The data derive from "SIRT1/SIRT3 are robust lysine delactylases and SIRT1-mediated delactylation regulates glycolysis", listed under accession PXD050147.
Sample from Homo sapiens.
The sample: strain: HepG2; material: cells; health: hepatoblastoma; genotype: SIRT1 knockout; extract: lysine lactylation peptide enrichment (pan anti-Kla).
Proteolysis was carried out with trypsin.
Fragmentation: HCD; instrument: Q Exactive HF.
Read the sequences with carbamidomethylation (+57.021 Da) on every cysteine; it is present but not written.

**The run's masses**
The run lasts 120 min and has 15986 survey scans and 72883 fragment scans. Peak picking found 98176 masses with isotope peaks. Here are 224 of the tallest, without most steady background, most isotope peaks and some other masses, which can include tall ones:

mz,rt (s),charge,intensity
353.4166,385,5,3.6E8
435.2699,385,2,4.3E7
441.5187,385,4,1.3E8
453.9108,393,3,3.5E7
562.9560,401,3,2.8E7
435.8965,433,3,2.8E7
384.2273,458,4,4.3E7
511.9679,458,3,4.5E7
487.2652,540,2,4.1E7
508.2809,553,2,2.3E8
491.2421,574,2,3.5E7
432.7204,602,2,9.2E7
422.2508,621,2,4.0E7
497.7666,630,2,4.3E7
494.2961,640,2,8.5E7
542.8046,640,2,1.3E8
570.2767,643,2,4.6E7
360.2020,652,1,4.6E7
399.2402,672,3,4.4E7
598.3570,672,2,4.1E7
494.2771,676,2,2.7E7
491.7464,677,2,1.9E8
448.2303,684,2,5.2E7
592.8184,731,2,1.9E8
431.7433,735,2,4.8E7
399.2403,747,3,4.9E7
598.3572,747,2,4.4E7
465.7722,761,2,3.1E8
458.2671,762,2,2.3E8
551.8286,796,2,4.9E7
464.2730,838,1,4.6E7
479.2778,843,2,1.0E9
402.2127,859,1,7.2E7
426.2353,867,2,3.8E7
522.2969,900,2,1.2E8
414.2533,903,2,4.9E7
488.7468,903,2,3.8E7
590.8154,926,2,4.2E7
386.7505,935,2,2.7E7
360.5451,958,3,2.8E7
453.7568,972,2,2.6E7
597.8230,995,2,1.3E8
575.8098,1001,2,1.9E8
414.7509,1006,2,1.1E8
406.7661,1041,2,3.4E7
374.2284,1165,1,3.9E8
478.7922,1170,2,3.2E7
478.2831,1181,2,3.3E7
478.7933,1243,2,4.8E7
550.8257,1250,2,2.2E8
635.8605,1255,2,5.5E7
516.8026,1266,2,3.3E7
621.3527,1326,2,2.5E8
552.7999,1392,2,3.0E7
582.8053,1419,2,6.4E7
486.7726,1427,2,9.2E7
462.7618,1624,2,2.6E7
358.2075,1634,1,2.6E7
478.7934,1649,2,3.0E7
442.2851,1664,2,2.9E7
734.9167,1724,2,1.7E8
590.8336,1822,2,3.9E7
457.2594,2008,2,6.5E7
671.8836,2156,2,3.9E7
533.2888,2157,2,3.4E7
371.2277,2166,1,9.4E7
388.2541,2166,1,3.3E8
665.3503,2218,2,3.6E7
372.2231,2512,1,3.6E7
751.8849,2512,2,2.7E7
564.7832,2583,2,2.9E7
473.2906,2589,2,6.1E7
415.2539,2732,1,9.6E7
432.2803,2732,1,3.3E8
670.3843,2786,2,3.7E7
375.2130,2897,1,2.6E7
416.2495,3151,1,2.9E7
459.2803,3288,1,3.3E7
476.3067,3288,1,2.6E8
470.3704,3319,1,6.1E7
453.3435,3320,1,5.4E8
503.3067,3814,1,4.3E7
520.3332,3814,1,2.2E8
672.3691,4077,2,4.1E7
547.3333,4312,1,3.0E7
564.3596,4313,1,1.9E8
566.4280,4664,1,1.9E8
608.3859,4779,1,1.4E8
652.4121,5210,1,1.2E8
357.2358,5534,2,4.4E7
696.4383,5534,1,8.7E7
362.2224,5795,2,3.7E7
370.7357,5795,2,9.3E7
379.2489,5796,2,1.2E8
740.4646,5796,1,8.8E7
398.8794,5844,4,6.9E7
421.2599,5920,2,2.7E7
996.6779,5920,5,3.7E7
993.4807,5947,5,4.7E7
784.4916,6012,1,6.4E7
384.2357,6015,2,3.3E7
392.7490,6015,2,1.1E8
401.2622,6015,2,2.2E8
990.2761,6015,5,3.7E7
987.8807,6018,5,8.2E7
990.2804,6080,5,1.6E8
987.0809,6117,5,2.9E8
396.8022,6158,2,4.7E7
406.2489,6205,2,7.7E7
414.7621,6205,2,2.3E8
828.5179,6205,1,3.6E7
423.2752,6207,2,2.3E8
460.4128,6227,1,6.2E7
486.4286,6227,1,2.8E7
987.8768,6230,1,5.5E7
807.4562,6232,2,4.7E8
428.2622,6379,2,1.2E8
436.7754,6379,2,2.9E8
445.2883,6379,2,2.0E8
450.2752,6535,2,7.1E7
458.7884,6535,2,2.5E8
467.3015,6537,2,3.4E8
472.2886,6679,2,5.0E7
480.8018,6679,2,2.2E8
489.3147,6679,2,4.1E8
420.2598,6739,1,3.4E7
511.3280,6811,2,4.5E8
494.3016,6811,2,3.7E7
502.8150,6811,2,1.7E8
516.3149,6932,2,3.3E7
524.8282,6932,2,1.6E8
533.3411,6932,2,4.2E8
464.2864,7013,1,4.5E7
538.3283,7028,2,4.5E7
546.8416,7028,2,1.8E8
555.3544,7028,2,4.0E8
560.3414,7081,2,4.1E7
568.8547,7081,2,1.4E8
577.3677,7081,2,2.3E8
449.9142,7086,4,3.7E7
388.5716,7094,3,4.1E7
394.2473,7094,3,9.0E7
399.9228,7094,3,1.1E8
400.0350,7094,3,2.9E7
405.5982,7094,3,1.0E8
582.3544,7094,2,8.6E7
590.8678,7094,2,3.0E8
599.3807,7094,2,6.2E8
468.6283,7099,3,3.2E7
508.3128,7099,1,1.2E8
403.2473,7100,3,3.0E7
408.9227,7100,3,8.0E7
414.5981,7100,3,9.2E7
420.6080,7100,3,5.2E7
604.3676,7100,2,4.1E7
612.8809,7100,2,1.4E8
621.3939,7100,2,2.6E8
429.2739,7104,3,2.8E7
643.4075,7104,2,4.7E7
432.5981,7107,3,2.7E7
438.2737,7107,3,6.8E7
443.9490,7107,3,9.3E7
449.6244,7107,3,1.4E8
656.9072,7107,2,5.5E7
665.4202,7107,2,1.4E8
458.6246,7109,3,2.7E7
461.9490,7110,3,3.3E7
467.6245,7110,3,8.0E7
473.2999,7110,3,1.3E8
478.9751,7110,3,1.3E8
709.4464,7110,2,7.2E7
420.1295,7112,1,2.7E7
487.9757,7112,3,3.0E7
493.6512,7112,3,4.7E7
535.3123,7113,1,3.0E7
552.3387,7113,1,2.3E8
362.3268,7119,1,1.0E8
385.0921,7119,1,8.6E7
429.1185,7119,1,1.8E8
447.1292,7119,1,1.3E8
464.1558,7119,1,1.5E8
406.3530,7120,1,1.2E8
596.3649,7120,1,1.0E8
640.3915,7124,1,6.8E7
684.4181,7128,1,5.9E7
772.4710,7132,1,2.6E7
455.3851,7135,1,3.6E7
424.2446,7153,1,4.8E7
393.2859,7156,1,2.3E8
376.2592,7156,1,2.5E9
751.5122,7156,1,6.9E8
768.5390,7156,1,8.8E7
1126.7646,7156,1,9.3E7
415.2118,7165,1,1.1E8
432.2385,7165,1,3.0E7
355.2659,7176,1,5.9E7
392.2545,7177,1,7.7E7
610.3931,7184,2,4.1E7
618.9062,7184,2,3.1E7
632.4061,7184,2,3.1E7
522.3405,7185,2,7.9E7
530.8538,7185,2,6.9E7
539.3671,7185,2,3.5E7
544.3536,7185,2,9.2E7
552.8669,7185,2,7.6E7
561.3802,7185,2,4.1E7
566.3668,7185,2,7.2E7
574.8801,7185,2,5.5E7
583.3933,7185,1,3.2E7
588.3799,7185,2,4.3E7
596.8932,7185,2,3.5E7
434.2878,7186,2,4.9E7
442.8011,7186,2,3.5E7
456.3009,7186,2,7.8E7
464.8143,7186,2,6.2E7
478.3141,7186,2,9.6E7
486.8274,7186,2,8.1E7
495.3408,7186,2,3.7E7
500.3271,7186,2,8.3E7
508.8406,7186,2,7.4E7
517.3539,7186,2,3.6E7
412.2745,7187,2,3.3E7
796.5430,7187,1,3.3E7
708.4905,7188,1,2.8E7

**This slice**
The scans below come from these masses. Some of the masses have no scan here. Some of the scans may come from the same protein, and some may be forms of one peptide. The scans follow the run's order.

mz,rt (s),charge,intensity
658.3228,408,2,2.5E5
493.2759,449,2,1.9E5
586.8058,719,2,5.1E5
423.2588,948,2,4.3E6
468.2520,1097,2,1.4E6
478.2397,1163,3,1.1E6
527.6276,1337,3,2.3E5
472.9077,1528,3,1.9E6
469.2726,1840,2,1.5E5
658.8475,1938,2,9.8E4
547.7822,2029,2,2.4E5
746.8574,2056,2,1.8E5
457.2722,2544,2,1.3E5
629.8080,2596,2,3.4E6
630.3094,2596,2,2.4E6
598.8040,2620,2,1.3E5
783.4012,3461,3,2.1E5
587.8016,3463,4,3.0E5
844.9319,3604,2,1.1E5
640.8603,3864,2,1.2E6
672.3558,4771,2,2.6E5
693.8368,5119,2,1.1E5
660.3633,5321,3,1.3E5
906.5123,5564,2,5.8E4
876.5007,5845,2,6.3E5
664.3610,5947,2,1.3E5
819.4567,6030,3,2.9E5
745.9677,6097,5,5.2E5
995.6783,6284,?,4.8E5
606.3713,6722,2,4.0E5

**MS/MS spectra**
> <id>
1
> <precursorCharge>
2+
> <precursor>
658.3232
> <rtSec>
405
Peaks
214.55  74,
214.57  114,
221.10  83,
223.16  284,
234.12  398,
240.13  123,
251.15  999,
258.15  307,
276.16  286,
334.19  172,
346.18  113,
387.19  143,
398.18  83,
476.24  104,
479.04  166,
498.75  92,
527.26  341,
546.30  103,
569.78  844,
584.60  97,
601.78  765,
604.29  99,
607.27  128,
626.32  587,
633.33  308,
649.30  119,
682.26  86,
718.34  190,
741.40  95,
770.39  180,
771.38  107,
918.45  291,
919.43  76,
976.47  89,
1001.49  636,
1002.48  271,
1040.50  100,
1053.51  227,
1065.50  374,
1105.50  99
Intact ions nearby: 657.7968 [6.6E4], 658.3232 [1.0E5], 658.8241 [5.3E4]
Peak labels: [(223.16, "a2"), (251.15, "b2"), (258.15, "y2-H2O"), (276.16, "y2"), (334.19, "b3-CH4SO"), (387.19, "y3-H2O"), (398.18, "b3"), (476.24, "y4"), (569.78, "y9-CH4SO^2"), (601.78, "y9^2"), (604.29, "y5"), (626.32, "precursor-CH4SO^2"), (718.34, "y6"), (918.45, "y7"), (1001.49, "y8-CH4SO"), (1040.50, "b8"), (1065.50, "y8")]
Best candidate: IHM[+15.9949]K[+72.0211]NQAEEK
Est. probability: 90%
Close rivals: none found
Protein: G patch domain-containing protein 11 (GPATCH11, Q8N954)

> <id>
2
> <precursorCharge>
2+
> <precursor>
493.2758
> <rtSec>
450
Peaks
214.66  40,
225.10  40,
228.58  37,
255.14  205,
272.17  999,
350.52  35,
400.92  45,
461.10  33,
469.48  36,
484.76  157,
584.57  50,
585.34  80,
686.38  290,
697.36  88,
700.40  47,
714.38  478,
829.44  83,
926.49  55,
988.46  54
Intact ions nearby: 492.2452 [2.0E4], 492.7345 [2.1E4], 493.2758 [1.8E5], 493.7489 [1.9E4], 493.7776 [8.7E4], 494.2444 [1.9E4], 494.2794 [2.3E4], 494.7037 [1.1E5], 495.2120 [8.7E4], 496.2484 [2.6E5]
Peak labels: [(255.14, "y2-NH3"), (272.17, "y2"), (484.76, "precursor-NH3^2"), (585.34, "b4"), (686.38, "a5"), (697.36, "b5-NH3"), (700.40, "y5"), (714.38, "b5"), (829.44, "y6")]
Best candidate: REVK[+72.0211]EPR
Est. probability: 90%
Close rivals: none found
Protein: Mitotic deacetylase-associated SANT domain protein (MIDEAS, Q6PJG2)

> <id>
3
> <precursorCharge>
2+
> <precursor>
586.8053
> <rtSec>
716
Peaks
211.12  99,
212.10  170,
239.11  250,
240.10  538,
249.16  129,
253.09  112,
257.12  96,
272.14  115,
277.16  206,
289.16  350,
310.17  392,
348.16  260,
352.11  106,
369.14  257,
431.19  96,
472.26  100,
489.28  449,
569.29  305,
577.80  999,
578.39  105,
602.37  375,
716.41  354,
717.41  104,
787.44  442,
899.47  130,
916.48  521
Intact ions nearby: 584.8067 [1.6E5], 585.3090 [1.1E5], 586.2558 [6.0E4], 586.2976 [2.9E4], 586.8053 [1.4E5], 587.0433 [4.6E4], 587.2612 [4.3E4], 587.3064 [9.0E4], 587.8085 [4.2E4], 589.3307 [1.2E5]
Peak labels: [(239.11, "b2-H2O"), (240.10, "b2-NH3"), (257.12, "b2"), (272.14, "y2-NH3"), (289.16, "y2"), (369.14, "b3-NH3"), (472.26, "y3-NH3"), (489.28, "y3"), (577.80, "precursor-H2O^2"), (602.37, "y4"), (716.41, "y5"), (787.44, "y6"), (899.47, "y7-NH3"), (916.48, "y7")]
Best candidate: QQEANLK[+72.0211]NR
Est. probability: 90%
Close rivals: none found
Protein: G patch domain-containing protein 11 (GPATCH11, Q8N954)

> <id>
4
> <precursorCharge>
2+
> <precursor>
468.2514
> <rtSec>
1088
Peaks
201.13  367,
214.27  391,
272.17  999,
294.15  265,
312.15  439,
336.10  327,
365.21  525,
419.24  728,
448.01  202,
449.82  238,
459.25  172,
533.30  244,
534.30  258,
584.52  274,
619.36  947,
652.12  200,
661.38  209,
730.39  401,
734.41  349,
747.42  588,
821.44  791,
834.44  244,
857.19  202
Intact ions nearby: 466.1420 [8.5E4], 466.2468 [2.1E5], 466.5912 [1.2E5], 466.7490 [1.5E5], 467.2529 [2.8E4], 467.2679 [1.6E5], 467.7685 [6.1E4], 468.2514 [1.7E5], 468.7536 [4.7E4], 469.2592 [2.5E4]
Peak labels: [(272.17, "y2"), (419.24, "y3"), (459.25, "precursor-H2O^2"), (619.36, "y4"), (730.39, "y5-NH3"), (747.42, "y5"), (834.44, "y6")]
Best candidate: TSQK[+72.0211]FPR
Est. probability: 90%
Close rivals: none found
Protein: Mitotic deacetylase-associated SANT domain protein (MIDEAS, Q6PJG2)

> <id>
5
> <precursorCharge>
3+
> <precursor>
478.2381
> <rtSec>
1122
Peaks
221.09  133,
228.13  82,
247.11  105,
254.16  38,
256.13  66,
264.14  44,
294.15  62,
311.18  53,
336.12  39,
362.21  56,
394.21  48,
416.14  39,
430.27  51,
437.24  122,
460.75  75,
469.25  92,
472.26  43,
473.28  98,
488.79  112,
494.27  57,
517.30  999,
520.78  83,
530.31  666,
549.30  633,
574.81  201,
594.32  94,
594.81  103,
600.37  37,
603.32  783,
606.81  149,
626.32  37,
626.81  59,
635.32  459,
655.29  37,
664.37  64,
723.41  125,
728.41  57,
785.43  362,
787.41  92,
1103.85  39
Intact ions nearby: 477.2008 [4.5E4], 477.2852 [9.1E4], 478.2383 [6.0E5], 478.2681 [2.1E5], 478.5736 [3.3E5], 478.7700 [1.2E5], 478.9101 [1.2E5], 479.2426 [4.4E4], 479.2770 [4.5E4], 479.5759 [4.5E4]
Peak labels: [(221.09, "b2"), (311.18, "int. GPR"), (336.12, "b3"), (362.21, "y6-CH4SO^2"), (394.21, "y6^2"), (472.26, "y7^2"), (488.79, "y8-CH4SO^2"), (517.30, "y9-CH4SO^2"), (520.78, "y8^2"), (549.30, "y9^2"), (574.81, "y10-CH4SO^2"), (603.32, "y11-CH4SO^2"), (606.81, "y10^2"), (626.32, "y11-H2O^2"), (626.81, "y11-NH3^2"), (635.32, "y11^2"), (723.41, "y6-CH4SO"), (787.41, "y6")]
Best candidate: YGDGPRPPK[+72.0211]M[+15.9949]AR
Est. probability: 60%
Close rivals: anything else 40%
Protein: ATP-dependent RNA helicase A (DHX9, Q08211), if the peptide is right

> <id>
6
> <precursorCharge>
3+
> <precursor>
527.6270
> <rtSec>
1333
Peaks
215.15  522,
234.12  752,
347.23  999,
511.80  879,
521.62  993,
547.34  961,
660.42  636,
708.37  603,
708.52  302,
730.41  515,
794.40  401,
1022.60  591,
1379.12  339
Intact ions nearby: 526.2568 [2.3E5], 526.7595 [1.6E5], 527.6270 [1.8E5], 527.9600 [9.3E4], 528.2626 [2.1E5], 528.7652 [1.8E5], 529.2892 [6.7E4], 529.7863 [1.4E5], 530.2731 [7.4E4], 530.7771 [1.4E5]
Peak labels: [(347.23, "y2"), (511.80, "y9^2"), (521.62, "precursor-H2O^3"), (547.34, "y4"), (660.42, "y5"), (1022.60, "y9")]
Best candidate: EDSVKPGAHLTVK[+72.0211]K
Est. probability: 35%
Close rivals: anything else 65%
Protein: Heterogeneous nuclear ribonucleoprotein A3 (HNRNPA3, P51991), if the peptide is right

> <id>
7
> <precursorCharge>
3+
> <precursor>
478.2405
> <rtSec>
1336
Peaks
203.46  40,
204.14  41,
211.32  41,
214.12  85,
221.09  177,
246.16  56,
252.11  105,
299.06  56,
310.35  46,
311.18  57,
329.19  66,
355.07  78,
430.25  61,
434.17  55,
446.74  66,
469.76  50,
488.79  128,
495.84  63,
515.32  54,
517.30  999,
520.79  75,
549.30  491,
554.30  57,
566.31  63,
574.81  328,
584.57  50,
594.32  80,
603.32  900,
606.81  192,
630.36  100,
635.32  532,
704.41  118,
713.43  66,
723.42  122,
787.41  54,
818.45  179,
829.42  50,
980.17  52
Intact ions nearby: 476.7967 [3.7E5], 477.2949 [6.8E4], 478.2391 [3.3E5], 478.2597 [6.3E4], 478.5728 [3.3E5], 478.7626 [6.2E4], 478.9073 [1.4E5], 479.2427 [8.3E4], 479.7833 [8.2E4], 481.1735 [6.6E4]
Peak labels: [(221.09, "b2"), (246.16, "y2"), (311.18, "int. GPR"), (329.19, "y3-CH4SO"), (488.79, "y8-CH4SO^2"), (517.30, "y9-CH4SO^2"), (520.79, "y8^2"), (549.30, "y9^2"), (574.81, "y10-CH4SO^2"), (603.32, "y11-CH4SO^2"), (606.81, "y10^2"), (635.32, "y11^2"), (723.42, "y6-CH4SO"), (787.41, "y6")]
Best candidate: YGDGPRPPK[+72.0211]M[+15.9949]AR
Est. probability: 70%
Close rivals: anything else 30%
Protein: ATP-dependent RNA helicase A (DHX9, Q08211), if the peptide is right

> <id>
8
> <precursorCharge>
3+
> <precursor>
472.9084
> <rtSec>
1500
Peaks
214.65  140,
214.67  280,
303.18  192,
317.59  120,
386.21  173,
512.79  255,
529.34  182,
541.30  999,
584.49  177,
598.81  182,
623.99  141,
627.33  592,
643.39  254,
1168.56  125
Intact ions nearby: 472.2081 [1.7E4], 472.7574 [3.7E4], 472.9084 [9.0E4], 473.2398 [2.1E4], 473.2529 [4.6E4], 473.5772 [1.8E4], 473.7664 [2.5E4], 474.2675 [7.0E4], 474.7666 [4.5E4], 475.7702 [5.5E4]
Peak labels: [(386.21, "y6^2"), (512.79, "y8^2"), (541.30, "y9^2"), (598.81, "y10^2"), (627.33, "y11^2")]
Best candidate: YGDGPRPPK[+72.0211]MAR
Est. probability: 30%
Close rivals: anything else 70%
Protein: ATP-dependent RNA helicase A (DHX9, Q08211), if the peptide is right

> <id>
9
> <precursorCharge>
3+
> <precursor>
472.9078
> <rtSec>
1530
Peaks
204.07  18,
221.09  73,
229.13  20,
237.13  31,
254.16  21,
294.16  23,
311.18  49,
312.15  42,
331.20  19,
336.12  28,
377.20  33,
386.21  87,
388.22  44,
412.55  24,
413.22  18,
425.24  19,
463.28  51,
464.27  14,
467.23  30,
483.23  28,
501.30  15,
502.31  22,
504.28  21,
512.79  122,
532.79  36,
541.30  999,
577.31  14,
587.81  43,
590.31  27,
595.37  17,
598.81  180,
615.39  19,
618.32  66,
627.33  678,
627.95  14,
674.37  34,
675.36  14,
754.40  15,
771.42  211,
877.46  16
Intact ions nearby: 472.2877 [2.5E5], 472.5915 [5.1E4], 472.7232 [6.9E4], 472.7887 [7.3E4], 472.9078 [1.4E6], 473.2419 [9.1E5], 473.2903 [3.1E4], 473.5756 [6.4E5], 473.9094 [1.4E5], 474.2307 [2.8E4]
Peak labels: [(221.09, "b2"), (229.13, "y2-NH3"), (254.16, "int. PR"), (311.18, "int. GPR"), (336.12, "b3"), (377.20, "y3"), (386.21, "y6^2"), (464.27, "y7^2"), (467.23, "precursor-NH3^3"), (504.28, "y8-NH3^2"), (512.79, "y8^2"), (532.79, "y9-NH3^2"), (541.30, "y9^2"), (577.31, "y4"), (590.31, "y10-NH3^2"), (598.81, "y10^2"), (618.32, "y11-H2O^2"), (627.33, "y11^2"), (674.37, "y5"), (754.40, "y6-NH3"), (771.42, "y6")]
Best candidate: YGDGPRPPK[+72.0211]MAR
Est. probability: 75%
Close rivals: anything else 25%
Protein: ATP-dependent RNA helicase A (DHX9, Q08211), if the peptide is right

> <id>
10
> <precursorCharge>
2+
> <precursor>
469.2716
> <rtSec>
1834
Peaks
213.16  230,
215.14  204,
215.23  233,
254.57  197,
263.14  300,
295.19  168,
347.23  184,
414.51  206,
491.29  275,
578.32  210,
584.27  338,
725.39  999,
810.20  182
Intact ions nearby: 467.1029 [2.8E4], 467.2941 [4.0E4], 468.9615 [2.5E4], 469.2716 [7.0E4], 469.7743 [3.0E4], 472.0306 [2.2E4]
Peak labels: [(213.16, "b2"), (347.23, "y2"), (491.29, "y4"), (578.32, "y5"), (725.39, "y6")]
Best candidate: LVFSGSK[+72.0211]K
Est. probability: 80%
Close rivals: LVFSGSKK[+72.0211] 10%
Protein: Lysine-specific demethylase 4A (KDM4A, O75164)

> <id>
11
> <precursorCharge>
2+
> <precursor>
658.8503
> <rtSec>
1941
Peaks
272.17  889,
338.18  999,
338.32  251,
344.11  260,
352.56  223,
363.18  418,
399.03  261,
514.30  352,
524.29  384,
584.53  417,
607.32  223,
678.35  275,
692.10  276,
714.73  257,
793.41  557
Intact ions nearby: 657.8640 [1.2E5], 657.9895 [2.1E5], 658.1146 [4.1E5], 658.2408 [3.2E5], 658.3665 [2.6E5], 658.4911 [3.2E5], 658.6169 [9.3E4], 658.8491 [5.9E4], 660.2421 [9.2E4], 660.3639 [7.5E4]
Peak labels: [(338.18, "b2"), (363.18, "y3"), (524.29, "b4"), (678.35, "b6"), (793.41, "y7")]
Best candidate: HK[+72.0211]SVPGYLSEK
Est. probability: 40%
Close rivals: anything else 60%
Protein: Ankyrin repeat domain-containing protein 11 (ANKRD11, Q6UB99), if the peptide is right

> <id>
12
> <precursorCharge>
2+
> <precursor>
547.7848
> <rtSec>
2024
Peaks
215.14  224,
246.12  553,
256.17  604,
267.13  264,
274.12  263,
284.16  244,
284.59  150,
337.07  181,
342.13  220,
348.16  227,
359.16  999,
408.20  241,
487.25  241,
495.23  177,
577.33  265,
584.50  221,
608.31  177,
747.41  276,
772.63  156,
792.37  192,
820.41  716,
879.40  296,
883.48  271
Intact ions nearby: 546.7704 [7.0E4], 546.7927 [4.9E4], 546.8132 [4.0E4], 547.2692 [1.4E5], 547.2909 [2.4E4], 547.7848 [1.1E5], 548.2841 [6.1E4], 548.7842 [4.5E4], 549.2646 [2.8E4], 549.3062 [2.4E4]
Peak labels: [(284.16, "b2-CH4SO"), (342.13, "y3-NH3"), (348.16, "b2"), (359.16, "y3"), (408.20, "int. M[+15.9949]FL"), (487.25, "y4"), (495.23, "b3"), (608.31, "b4"), (747.41, "y6")]
Best candidate: K[+72.0211]M[+15.9949]FLKPQD
Est. probability: 90%
Close rivals: none found
Protein: M-phase phosphoprotein 6 (MPHOSPH6, Q99547)

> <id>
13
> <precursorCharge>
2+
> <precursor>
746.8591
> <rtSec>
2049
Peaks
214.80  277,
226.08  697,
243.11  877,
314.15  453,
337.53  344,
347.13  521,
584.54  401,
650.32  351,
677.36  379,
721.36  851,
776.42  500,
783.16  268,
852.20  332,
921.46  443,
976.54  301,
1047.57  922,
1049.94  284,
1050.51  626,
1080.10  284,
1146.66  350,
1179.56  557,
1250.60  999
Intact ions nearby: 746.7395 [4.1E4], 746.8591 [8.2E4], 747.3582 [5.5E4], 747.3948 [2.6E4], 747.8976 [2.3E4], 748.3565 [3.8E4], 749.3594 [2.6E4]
Peak labels: [(226.08, "b2-NH3"), (243.11, "b2"), (314.15, "b3"), (650.32, "y5"), (721.36, "y6"), (921.46, "y7"), (1050.51, "y8"), (1179.56, "y9"), (1250.60, "y10")]
Best candidate: NQAEEK[+72.0211]AAEQFR
Est. probability: 90%
Close rivals: none found
Protein: G patch domain-containing protein 11 (GPATCH11, Q8N954)

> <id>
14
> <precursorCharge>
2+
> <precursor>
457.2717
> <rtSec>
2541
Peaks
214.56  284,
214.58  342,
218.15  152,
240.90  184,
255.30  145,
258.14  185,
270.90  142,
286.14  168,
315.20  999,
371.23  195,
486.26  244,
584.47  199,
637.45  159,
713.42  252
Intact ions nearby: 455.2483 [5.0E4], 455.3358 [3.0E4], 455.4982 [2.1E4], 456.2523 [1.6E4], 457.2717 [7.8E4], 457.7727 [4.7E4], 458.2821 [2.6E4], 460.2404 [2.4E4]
Peak labels: [(218.15, "y2"), (258.14, "b2"), (286.14, "int. GLD"), (315.20, "y3"), (371.23, "b3"), (486.26, "b4"), (713.42, "y7")]
Best candidate: K[+72.0211]GLDIPAK
Est. probability: 90%
Close rivals: none found
Protein: Ankyrin repeat domain-containing protein 11 (ANKRD11, Q6UB99)

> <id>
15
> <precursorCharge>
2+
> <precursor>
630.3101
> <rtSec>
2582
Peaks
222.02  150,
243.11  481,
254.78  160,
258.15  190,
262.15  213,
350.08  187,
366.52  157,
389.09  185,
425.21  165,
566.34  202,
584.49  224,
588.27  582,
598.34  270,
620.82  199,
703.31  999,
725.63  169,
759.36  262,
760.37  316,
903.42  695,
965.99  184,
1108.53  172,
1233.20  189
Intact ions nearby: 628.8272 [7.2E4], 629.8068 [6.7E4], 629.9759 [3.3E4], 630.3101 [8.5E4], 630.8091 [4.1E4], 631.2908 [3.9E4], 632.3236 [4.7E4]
Peak labels: [(243.11, "b3"), (262.15, "y2"), (425.21, "y3"), (588.27, "y4"), (703.31, "y5"), (903.42, "y6")]
Best candidate: GANLK[+72.0211]DYYSR with an M+1 precursor
Est. probability: 90%
Close rivals: none found
Protein: ATP-dependent RNA helicase A (DHX9, Q08211)

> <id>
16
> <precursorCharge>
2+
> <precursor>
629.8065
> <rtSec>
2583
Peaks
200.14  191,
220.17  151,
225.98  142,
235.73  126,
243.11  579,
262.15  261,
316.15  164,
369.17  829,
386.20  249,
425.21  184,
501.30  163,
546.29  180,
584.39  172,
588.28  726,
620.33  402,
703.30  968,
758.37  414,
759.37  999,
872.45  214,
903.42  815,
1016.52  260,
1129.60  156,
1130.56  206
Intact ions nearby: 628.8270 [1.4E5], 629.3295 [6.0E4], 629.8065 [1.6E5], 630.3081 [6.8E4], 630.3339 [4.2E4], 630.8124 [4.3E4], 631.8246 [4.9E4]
Peak labels: [(243.11, "b3"), (262.15, "y2"), (316.15, "int. K[+72.0211]D"), (425.21, "y3"), (588.28, "y4"), (703.30, "y5"), (903.42, "y6"), (1016.52, "y7"), (1130.56, "y8")]
Best candidate: GANLK[+72.0211]DYYSR
Est. probability: 75%
Close rivals: anything else 25%
Protein: ATP-dependent RNA helicase A (DHX9, Q08211), if the peptide is right

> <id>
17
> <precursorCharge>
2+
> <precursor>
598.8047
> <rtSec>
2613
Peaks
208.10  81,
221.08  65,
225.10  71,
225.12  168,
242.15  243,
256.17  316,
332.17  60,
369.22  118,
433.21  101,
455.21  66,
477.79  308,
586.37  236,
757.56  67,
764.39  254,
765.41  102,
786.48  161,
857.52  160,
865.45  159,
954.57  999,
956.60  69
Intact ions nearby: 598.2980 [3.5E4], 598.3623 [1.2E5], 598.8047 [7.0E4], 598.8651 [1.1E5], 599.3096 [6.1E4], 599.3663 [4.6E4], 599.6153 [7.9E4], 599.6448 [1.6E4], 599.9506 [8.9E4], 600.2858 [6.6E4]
Peak labels: [(332.17, "b2"), (433.21, "b3"), (455.21, "b7^2"), (764.39, "y6"), (865.45, "y7")]
Best candidate: K[+72.0211]MTPSYEIR
Est. probability: 40%
Close rivals: anything else 60%
Protein: ATP-dependent RNA helicase A (DHX9, Q08211), if the peptide is right

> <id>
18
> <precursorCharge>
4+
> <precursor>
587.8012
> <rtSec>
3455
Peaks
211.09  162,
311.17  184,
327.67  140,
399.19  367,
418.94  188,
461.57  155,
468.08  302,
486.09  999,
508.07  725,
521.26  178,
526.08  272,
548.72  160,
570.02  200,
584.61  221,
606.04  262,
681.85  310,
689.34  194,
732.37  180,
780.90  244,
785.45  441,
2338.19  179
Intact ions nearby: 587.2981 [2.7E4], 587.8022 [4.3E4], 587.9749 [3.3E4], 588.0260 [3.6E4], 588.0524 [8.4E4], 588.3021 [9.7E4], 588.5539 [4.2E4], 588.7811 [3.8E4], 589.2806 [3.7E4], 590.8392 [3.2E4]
Peak labels: [(311.17, "int. PGVG"), (681.85, "y10^2"), (689.34, "b8"), (732.37, "y11^2"), (780.90, "y12^2"), (785.45, "y6")]
Best candidate: GSPHPGVGVPTYYNHPEALK[+72.0211]R
Est. probability: 35%
Close rivals: anything else 65%
Protein: Mitotic deacetylase-associated SANT domain protein (MIDEAS, Q6PJG2), if the peptide is right

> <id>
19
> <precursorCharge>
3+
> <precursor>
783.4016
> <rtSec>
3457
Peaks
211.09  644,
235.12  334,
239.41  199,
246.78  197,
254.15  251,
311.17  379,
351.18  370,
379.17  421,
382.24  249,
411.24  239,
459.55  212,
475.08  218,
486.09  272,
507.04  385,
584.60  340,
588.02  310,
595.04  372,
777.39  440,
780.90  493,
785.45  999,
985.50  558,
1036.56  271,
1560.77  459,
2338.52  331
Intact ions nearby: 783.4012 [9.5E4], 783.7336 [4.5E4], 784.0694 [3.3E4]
Peak labels: [(235.12, "int. PH"), (311.17, "int. PGVG"), (351.18, "a4"), (379.17, "b4"), (777.39, "precursor-H2O^3"), (780.90, "y12^2"), (785.45, "y6"), (985.50, "y17^2"), (1036.56, "y8"), (1560.77, "y12")]
Best candidate: GSPHPGVGVPTYYNHPEALK[+72.0211]R
Est. probability: 35%
Close rivals: anything else 65%
Protein: Mitotic deacetylase-associated SANT domain protein (MIDEAS, Q6PJG2), if the peptide is right

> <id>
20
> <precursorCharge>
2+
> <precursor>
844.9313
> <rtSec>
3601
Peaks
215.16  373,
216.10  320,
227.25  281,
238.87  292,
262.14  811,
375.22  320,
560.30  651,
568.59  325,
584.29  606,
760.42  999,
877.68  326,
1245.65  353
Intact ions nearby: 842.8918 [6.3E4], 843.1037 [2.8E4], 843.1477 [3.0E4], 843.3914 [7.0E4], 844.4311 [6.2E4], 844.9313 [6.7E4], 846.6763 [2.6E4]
Peak labels: [(216.10, "int. SQ"), (262.14, "y2"), (375.22, "y3"), (560.30, "y5"), (760.42, "y6"), (1245.65, "y10")]
Best candidate: LGGSQEDQIK[+72.0211]NAIDK with an M+1 precursor
Est. probability: 40%
Close rivals: anything else 60%
Protein: Transaldolase (TALDO1, P37837), if the peptide is right

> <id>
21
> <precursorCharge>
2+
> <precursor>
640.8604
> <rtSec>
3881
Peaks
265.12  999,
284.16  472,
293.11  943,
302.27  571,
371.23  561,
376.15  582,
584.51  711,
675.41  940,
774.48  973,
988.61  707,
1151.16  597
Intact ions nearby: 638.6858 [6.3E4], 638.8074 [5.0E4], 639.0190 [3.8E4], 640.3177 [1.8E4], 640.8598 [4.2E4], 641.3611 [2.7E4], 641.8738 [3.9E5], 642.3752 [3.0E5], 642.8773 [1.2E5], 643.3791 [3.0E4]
Peak labels: [(265.12, "a2"), (293.11, "b2"), (371.23, "int. IGK[+72.0211]"), (376.15, "b3-H2O"), (675.41, "y6"), (774.48, "y7"), (988.61, "y9")]
Best candidate: YETLVGTIGK[+72.0211]K
Est. probability: 35%
Close rivals: anything else 65%
Protein: M-phase phosphoprotein 6 (MPHOSPH6, Q99547), if the peptide is right

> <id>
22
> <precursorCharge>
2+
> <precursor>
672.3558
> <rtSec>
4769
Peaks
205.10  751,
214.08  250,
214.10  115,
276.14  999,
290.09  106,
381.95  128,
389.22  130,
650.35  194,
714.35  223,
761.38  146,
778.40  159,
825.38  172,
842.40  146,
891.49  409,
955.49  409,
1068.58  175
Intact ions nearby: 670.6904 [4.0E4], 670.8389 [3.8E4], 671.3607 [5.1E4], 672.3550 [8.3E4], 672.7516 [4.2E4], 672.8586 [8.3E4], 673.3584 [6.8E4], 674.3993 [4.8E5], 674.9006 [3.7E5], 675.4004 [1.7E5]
Peak labels: [(205.10, "b2"), (276.14, "b3"), (389.22, "b4"), (650.35, "y5-CH4SO"), (714.35, "y5"), (825.38, "y6-NH3"), (842.40, "y6"), (891.49, "y7-CH4SO"), (955.49, "y7"), (1068.58, "y8")]
Best candidate: GFALLQK[+72.0211]M[+15.9949]GYK
Est. probability: 80%
Close rivals: anything else 20%
Protein: G patch domain-containing protein 11 (GPATCH11, Q8N954), if the peptide is right

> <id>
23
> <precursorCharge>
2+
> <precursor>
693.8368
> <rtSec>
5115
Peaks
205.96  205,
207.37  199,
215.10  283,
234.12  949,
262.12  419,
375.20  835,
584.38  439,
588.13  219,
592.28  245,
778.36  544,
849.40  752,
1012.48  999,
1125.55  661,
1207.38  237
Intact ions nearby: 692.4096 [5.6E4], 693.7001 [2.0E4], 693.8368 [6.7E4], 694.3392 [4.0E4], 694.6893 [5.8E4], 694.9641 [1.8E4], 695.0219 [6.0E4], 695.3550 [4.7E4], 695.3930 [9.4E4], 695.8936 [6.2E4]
Peak labels: [(234.12, "a2"), (262.12, "b2"), (375.20, "b3"), (592.28, "y4"), (778.36, "y5"), (849.40, "y6"), (1125.55, "y8")]
Best candidate: NFLYAWCGK[+72.0211]R
Est. probability: 75%
Close rivals: anything else 25%
Protein: ATP-dependent RNA helicase A (DHX9, Q08211), if the peptide is right

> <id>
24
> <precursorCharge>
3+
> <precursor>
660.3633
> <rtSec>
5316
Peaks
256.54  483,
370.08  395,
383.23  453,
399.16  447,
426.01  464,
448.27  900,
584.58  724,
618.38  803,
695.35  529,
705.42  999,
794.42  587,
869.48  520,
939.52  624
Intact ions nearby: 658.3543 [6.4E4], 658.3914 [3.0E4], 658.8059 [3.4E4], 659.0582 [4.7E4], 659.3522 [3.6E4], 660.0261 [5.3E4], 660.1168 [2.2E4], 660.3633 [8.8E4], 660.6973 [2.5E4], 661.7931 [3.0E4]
Peak labels: [(448.27, "y3"), (618.38, "y5"), (695.35, "b6-NH3"), (705.42, "y6"), (794.42, "b7-NH3"), (939.52, "y8")]
Best candidate: QLYHLGVVEAYSGLTK[+72.0211]K with an M+1 precursor
Est. probability: 35%
Close rivals: anything else 65%
Protein: ATP-dependent RNA helicase A (DHX9, Q08211), if the peptide is right

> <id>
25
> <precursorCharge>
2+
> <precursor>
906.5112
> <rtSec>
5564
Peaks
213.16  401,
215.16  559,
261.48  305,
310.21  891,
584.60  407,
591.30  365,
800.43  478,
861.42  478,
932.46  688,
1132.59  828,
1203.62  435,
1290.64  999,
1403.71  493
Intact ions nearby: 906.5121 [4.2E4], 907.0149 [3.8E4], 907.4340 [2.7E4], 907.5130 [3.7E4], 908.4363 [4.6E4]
Peak labels: [(213.16, "b2"), (310.21, "b3"), (591.30, "y5"), (800.43, "y15^2"), (861.42, "y8"), (932.46, "y9"), (1132.59, "y10"), (1203.62, "y11"), (1290.64, "y12"), (1403.71, "y13")]
Best candidate: LVPVLSAK[+72.0211]AAQASDLEK
Est. probability: 75%
Close rivals: anything else 25%
Protein: Transaldolase (TALDO1, P37837), if the peptide is right

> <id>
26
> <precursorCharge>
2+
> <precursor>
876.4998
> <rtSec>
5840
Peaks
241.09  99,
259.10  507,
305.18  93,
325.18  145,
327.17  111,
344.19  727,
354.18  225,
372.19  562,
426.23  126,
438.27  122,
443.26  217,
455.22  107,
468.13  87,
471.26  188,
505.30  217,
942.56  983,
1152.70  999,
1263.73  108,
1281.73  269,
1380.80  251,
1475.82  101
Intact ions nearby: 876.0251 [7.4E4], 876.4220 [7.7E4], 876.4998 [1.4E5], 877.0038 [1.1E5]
Peak labels: [(241.09, "b4-H2O"), (259.10, "b4"), (305.18, "y3"), (344.19, "a5"), (354.18, "b5-H2O"), (372.19, "b5"), (438.27, "int. IPLN"), (443.26, "a6"), (471.26, "b6"), (505.30, "y4"), (942.56, "y8"), (1152.70, "y10"), (1263.73, "y11-H2O"), (1281.73, "y11"), (1380.80, "y12")]
Best candidate: SGGGIVEPIPLNIK[+72.0211]TGK
Est. probability: 40%
Close rivals: anything else 60%
Protein: G patch domain-containing protein 11 (GPATCH11, Q8N954), if the peptide is right

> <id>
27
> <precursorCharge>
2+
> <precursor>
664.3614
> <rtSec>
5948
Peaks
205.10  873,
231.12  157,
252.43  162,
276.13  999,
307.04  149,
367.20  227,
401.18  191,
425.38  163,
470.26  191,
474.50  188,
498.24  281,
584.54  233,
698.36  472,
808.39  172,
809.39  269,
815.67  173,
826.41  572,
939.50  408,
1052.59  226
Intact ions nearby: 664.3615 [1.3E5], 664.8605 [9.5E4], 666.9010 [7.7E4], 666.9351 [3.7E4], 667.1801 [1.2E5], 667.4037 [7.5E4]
Peak labels: [(205.10, "b2"), (276.13, "b3"), (367.20, "y3"), (470.26, "y7^2"), (498.24, "y4"), (698.36, "y5"), (809.39, "y6-NH3"), (826.41, "y6"), (939.50, "y7"), (1052.59, "y8")]
Best candidate: GFALLQK[+72.0211]MGYK
Est. probability: 90%
Close rivals: none found
Protein: G patch domain-containing protein 11 (GPATCH11, Q8N954)

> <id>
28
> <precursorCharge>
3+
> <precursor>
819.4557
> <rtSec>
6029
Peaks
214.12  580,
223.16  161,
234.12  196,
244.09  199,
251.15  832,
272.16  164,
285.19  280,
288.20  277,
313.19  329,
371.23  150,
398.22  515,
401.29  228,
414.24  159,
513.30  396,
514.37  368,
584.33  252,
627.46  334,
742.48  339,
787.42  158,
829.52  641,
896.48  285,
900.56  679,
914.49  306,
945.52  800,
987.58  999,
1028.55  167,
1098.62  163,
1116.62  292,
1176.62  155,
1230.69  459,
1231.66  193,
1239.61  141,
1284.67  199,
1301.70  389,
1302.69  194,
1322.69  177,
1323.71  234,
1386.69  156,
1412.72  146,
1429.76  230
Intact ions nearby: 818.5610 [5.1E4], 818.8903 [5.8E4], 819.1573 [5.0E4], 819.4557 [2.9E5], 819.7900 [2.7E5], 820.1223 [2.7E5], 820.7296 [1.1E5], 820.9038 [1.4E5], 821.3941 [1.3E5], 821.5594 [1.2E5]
Peak labels: [(214.12, "b3"), (244.09, "int. NE"), (272.16, "int. K[+72.0211]A"), (285.19, "a4"), (288.20, "y2"), (313.19, "b4"), (371.23, "int. AVK[+72.0211]"), (398.22, "b8-H2O^2"), (401.29, "y3"), (414.24, "int. TLQA"), (513.30, "b5"), (514.37, "y4"), (584.33, "b6"), (627.46, "y5"), (742.48, "y6"), (829.52, "y7"), (896.48, "b9-H2O"), (900.56, "y8"), (914.49, "b9"), (987.58, "y9"), (1028.55, "b20^2"), (1098.62, "y10-H2O"), (1116.62, "y10"), (1230.69, "y11"), (1284.67, "y12-NH3"), (1301.70, "y12"), (1322.69, "b13-H2O"), (1323.71, "b13-NH3"), (1412.72, "y13-NH3"), (1429.76, "y13")]
Best candidate: AAAVK[+72.0211]ATQTLQANESASDILILR
Est. probability: 90%
Close rivals: none found
Protein: Mitotic deacetylase-associated SANT domain protein (MIDEAS, Q6PJG2)

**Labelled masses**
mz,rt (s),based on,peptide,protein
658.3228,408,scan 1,IHM[+15.9949]K[+72.0211]NQAEEK,GPATCH11
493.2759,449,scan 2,REVK[+72.0211]EPR,MIDEAS
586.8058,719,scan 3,QQEANLK[+72.0211]NR,GPATCH11
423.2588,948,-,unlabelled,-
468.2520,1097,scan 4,TSQK[+72.0211]FPR,MIDEAS
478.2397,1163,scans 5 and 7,YGDGPRPPK[+72.0211]M[+15.9949]AR (uncertain),"DHX9, if the peptide is right"
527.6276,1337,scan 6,EDSVKPGAHLTVK[+72.0211]K (only a guess),"HNRNPA3, if the peptide is right"
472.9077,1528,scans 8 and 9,YGDGPRPPK[+72.0211]MAR (uncertain),"DHX9, if the peptide is right"
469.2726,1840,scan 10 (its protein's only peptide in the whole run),LVFSGSK[+72.0211]K (site uncertain),KDM4A (rests on one peptide)
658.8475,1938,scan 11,HK[+72.0211]SVPGYLSEK (only a guess),"ANKRD11, if the peptide is right"
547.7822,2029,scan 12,K[+72.0211]M[+15.9949]FLKPQD,MPHOSPH6
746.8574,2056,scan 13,NQAEEK[+72.0211]AAEQFR,GPATCH11
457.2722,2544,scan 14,K[+72.0211]GLDIPAK,ANKRD11
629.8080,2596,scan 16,GANLK[+72.0211]DYYSR (uncertain),"DHX9, if the peptide is right"
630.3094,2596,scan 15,GANLK[+72.0211]DYYSR with an M+1 precursor,DHX9
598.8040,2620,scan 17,K[+72.0211]MTPSYEIR (only a guess),"DHX9, if the peptide is right"
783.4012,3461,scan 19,GSPHPGVGVPTYYNHPEALK[+72.0211]R (only a guess),"MIDEAS, if the peptide is right"
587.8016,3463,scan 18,GSPHPGVGVPTYYNHPEALK[+72.0211]R (only a guess),"MIDEAS, if the peptide is right"
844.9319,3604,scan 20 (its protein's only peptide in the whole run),LGGSQEDQIK[+72.0211]NAIDK with an M+1 precursor (only a guess),"TALDO1, if the peptide is right (rests on one peptide)"
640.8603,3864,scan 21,YETLVGTIGK[+72.0211]K (only a guess),"MPHOSPH6, if the peptide is right"
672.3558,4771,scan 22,GFALLQK[+72.0211]M[+15.9949]GYK (uncertain),"GPATCH11, if the peptide is right"
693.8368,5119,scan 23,NFLYAWCGK[+72.0211]R (uncertain),"DHX9, if the peptide is right"
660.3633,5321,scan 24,QLYHLGVVEAYSGLTK[+72.0211]K with an M+1 precursor (only a guess),"DHX9, if the peptide is right"
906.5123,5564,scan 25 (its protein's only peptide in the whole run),LVPVLSAK[+72.0211]AAQASDLEK (uncertain),"TALDO1, if the peptide is right (rests on one peptide)"
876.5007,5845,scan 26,SGGGIVEPIPLNIK[+72.0211]TGK (only a guess),"GPATCH11, if the peptide is right"
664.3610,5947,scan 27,GFALLQK[+72.0211]MGYK,GPATCH11
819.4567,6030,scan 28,AAAVK[+72.0211]ATQTLQANESASDILILR,MIDEAS
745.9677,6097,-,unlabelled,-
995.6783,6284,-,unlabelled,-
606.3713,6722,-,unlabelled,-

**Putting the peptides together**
- Scans 1, 3, 13 and 27: 4 peptides of G patch domain-containing protein 11 (GPATCH11, Q8N954). These scans cover residues 65-73, 99-109 and 157-172 of its 285 residues. Scans 22 and 26 may belong here too.
- Scans 2, 4 and 28: 3 peptides of Mitotic deacetylase-associated SANT domain protein (MIDEAS, Q6PJG2). These scans cover residues 909-915, 933-939 and 965-987 of its 1045 residues. Scans 18 and 19 may belong here too.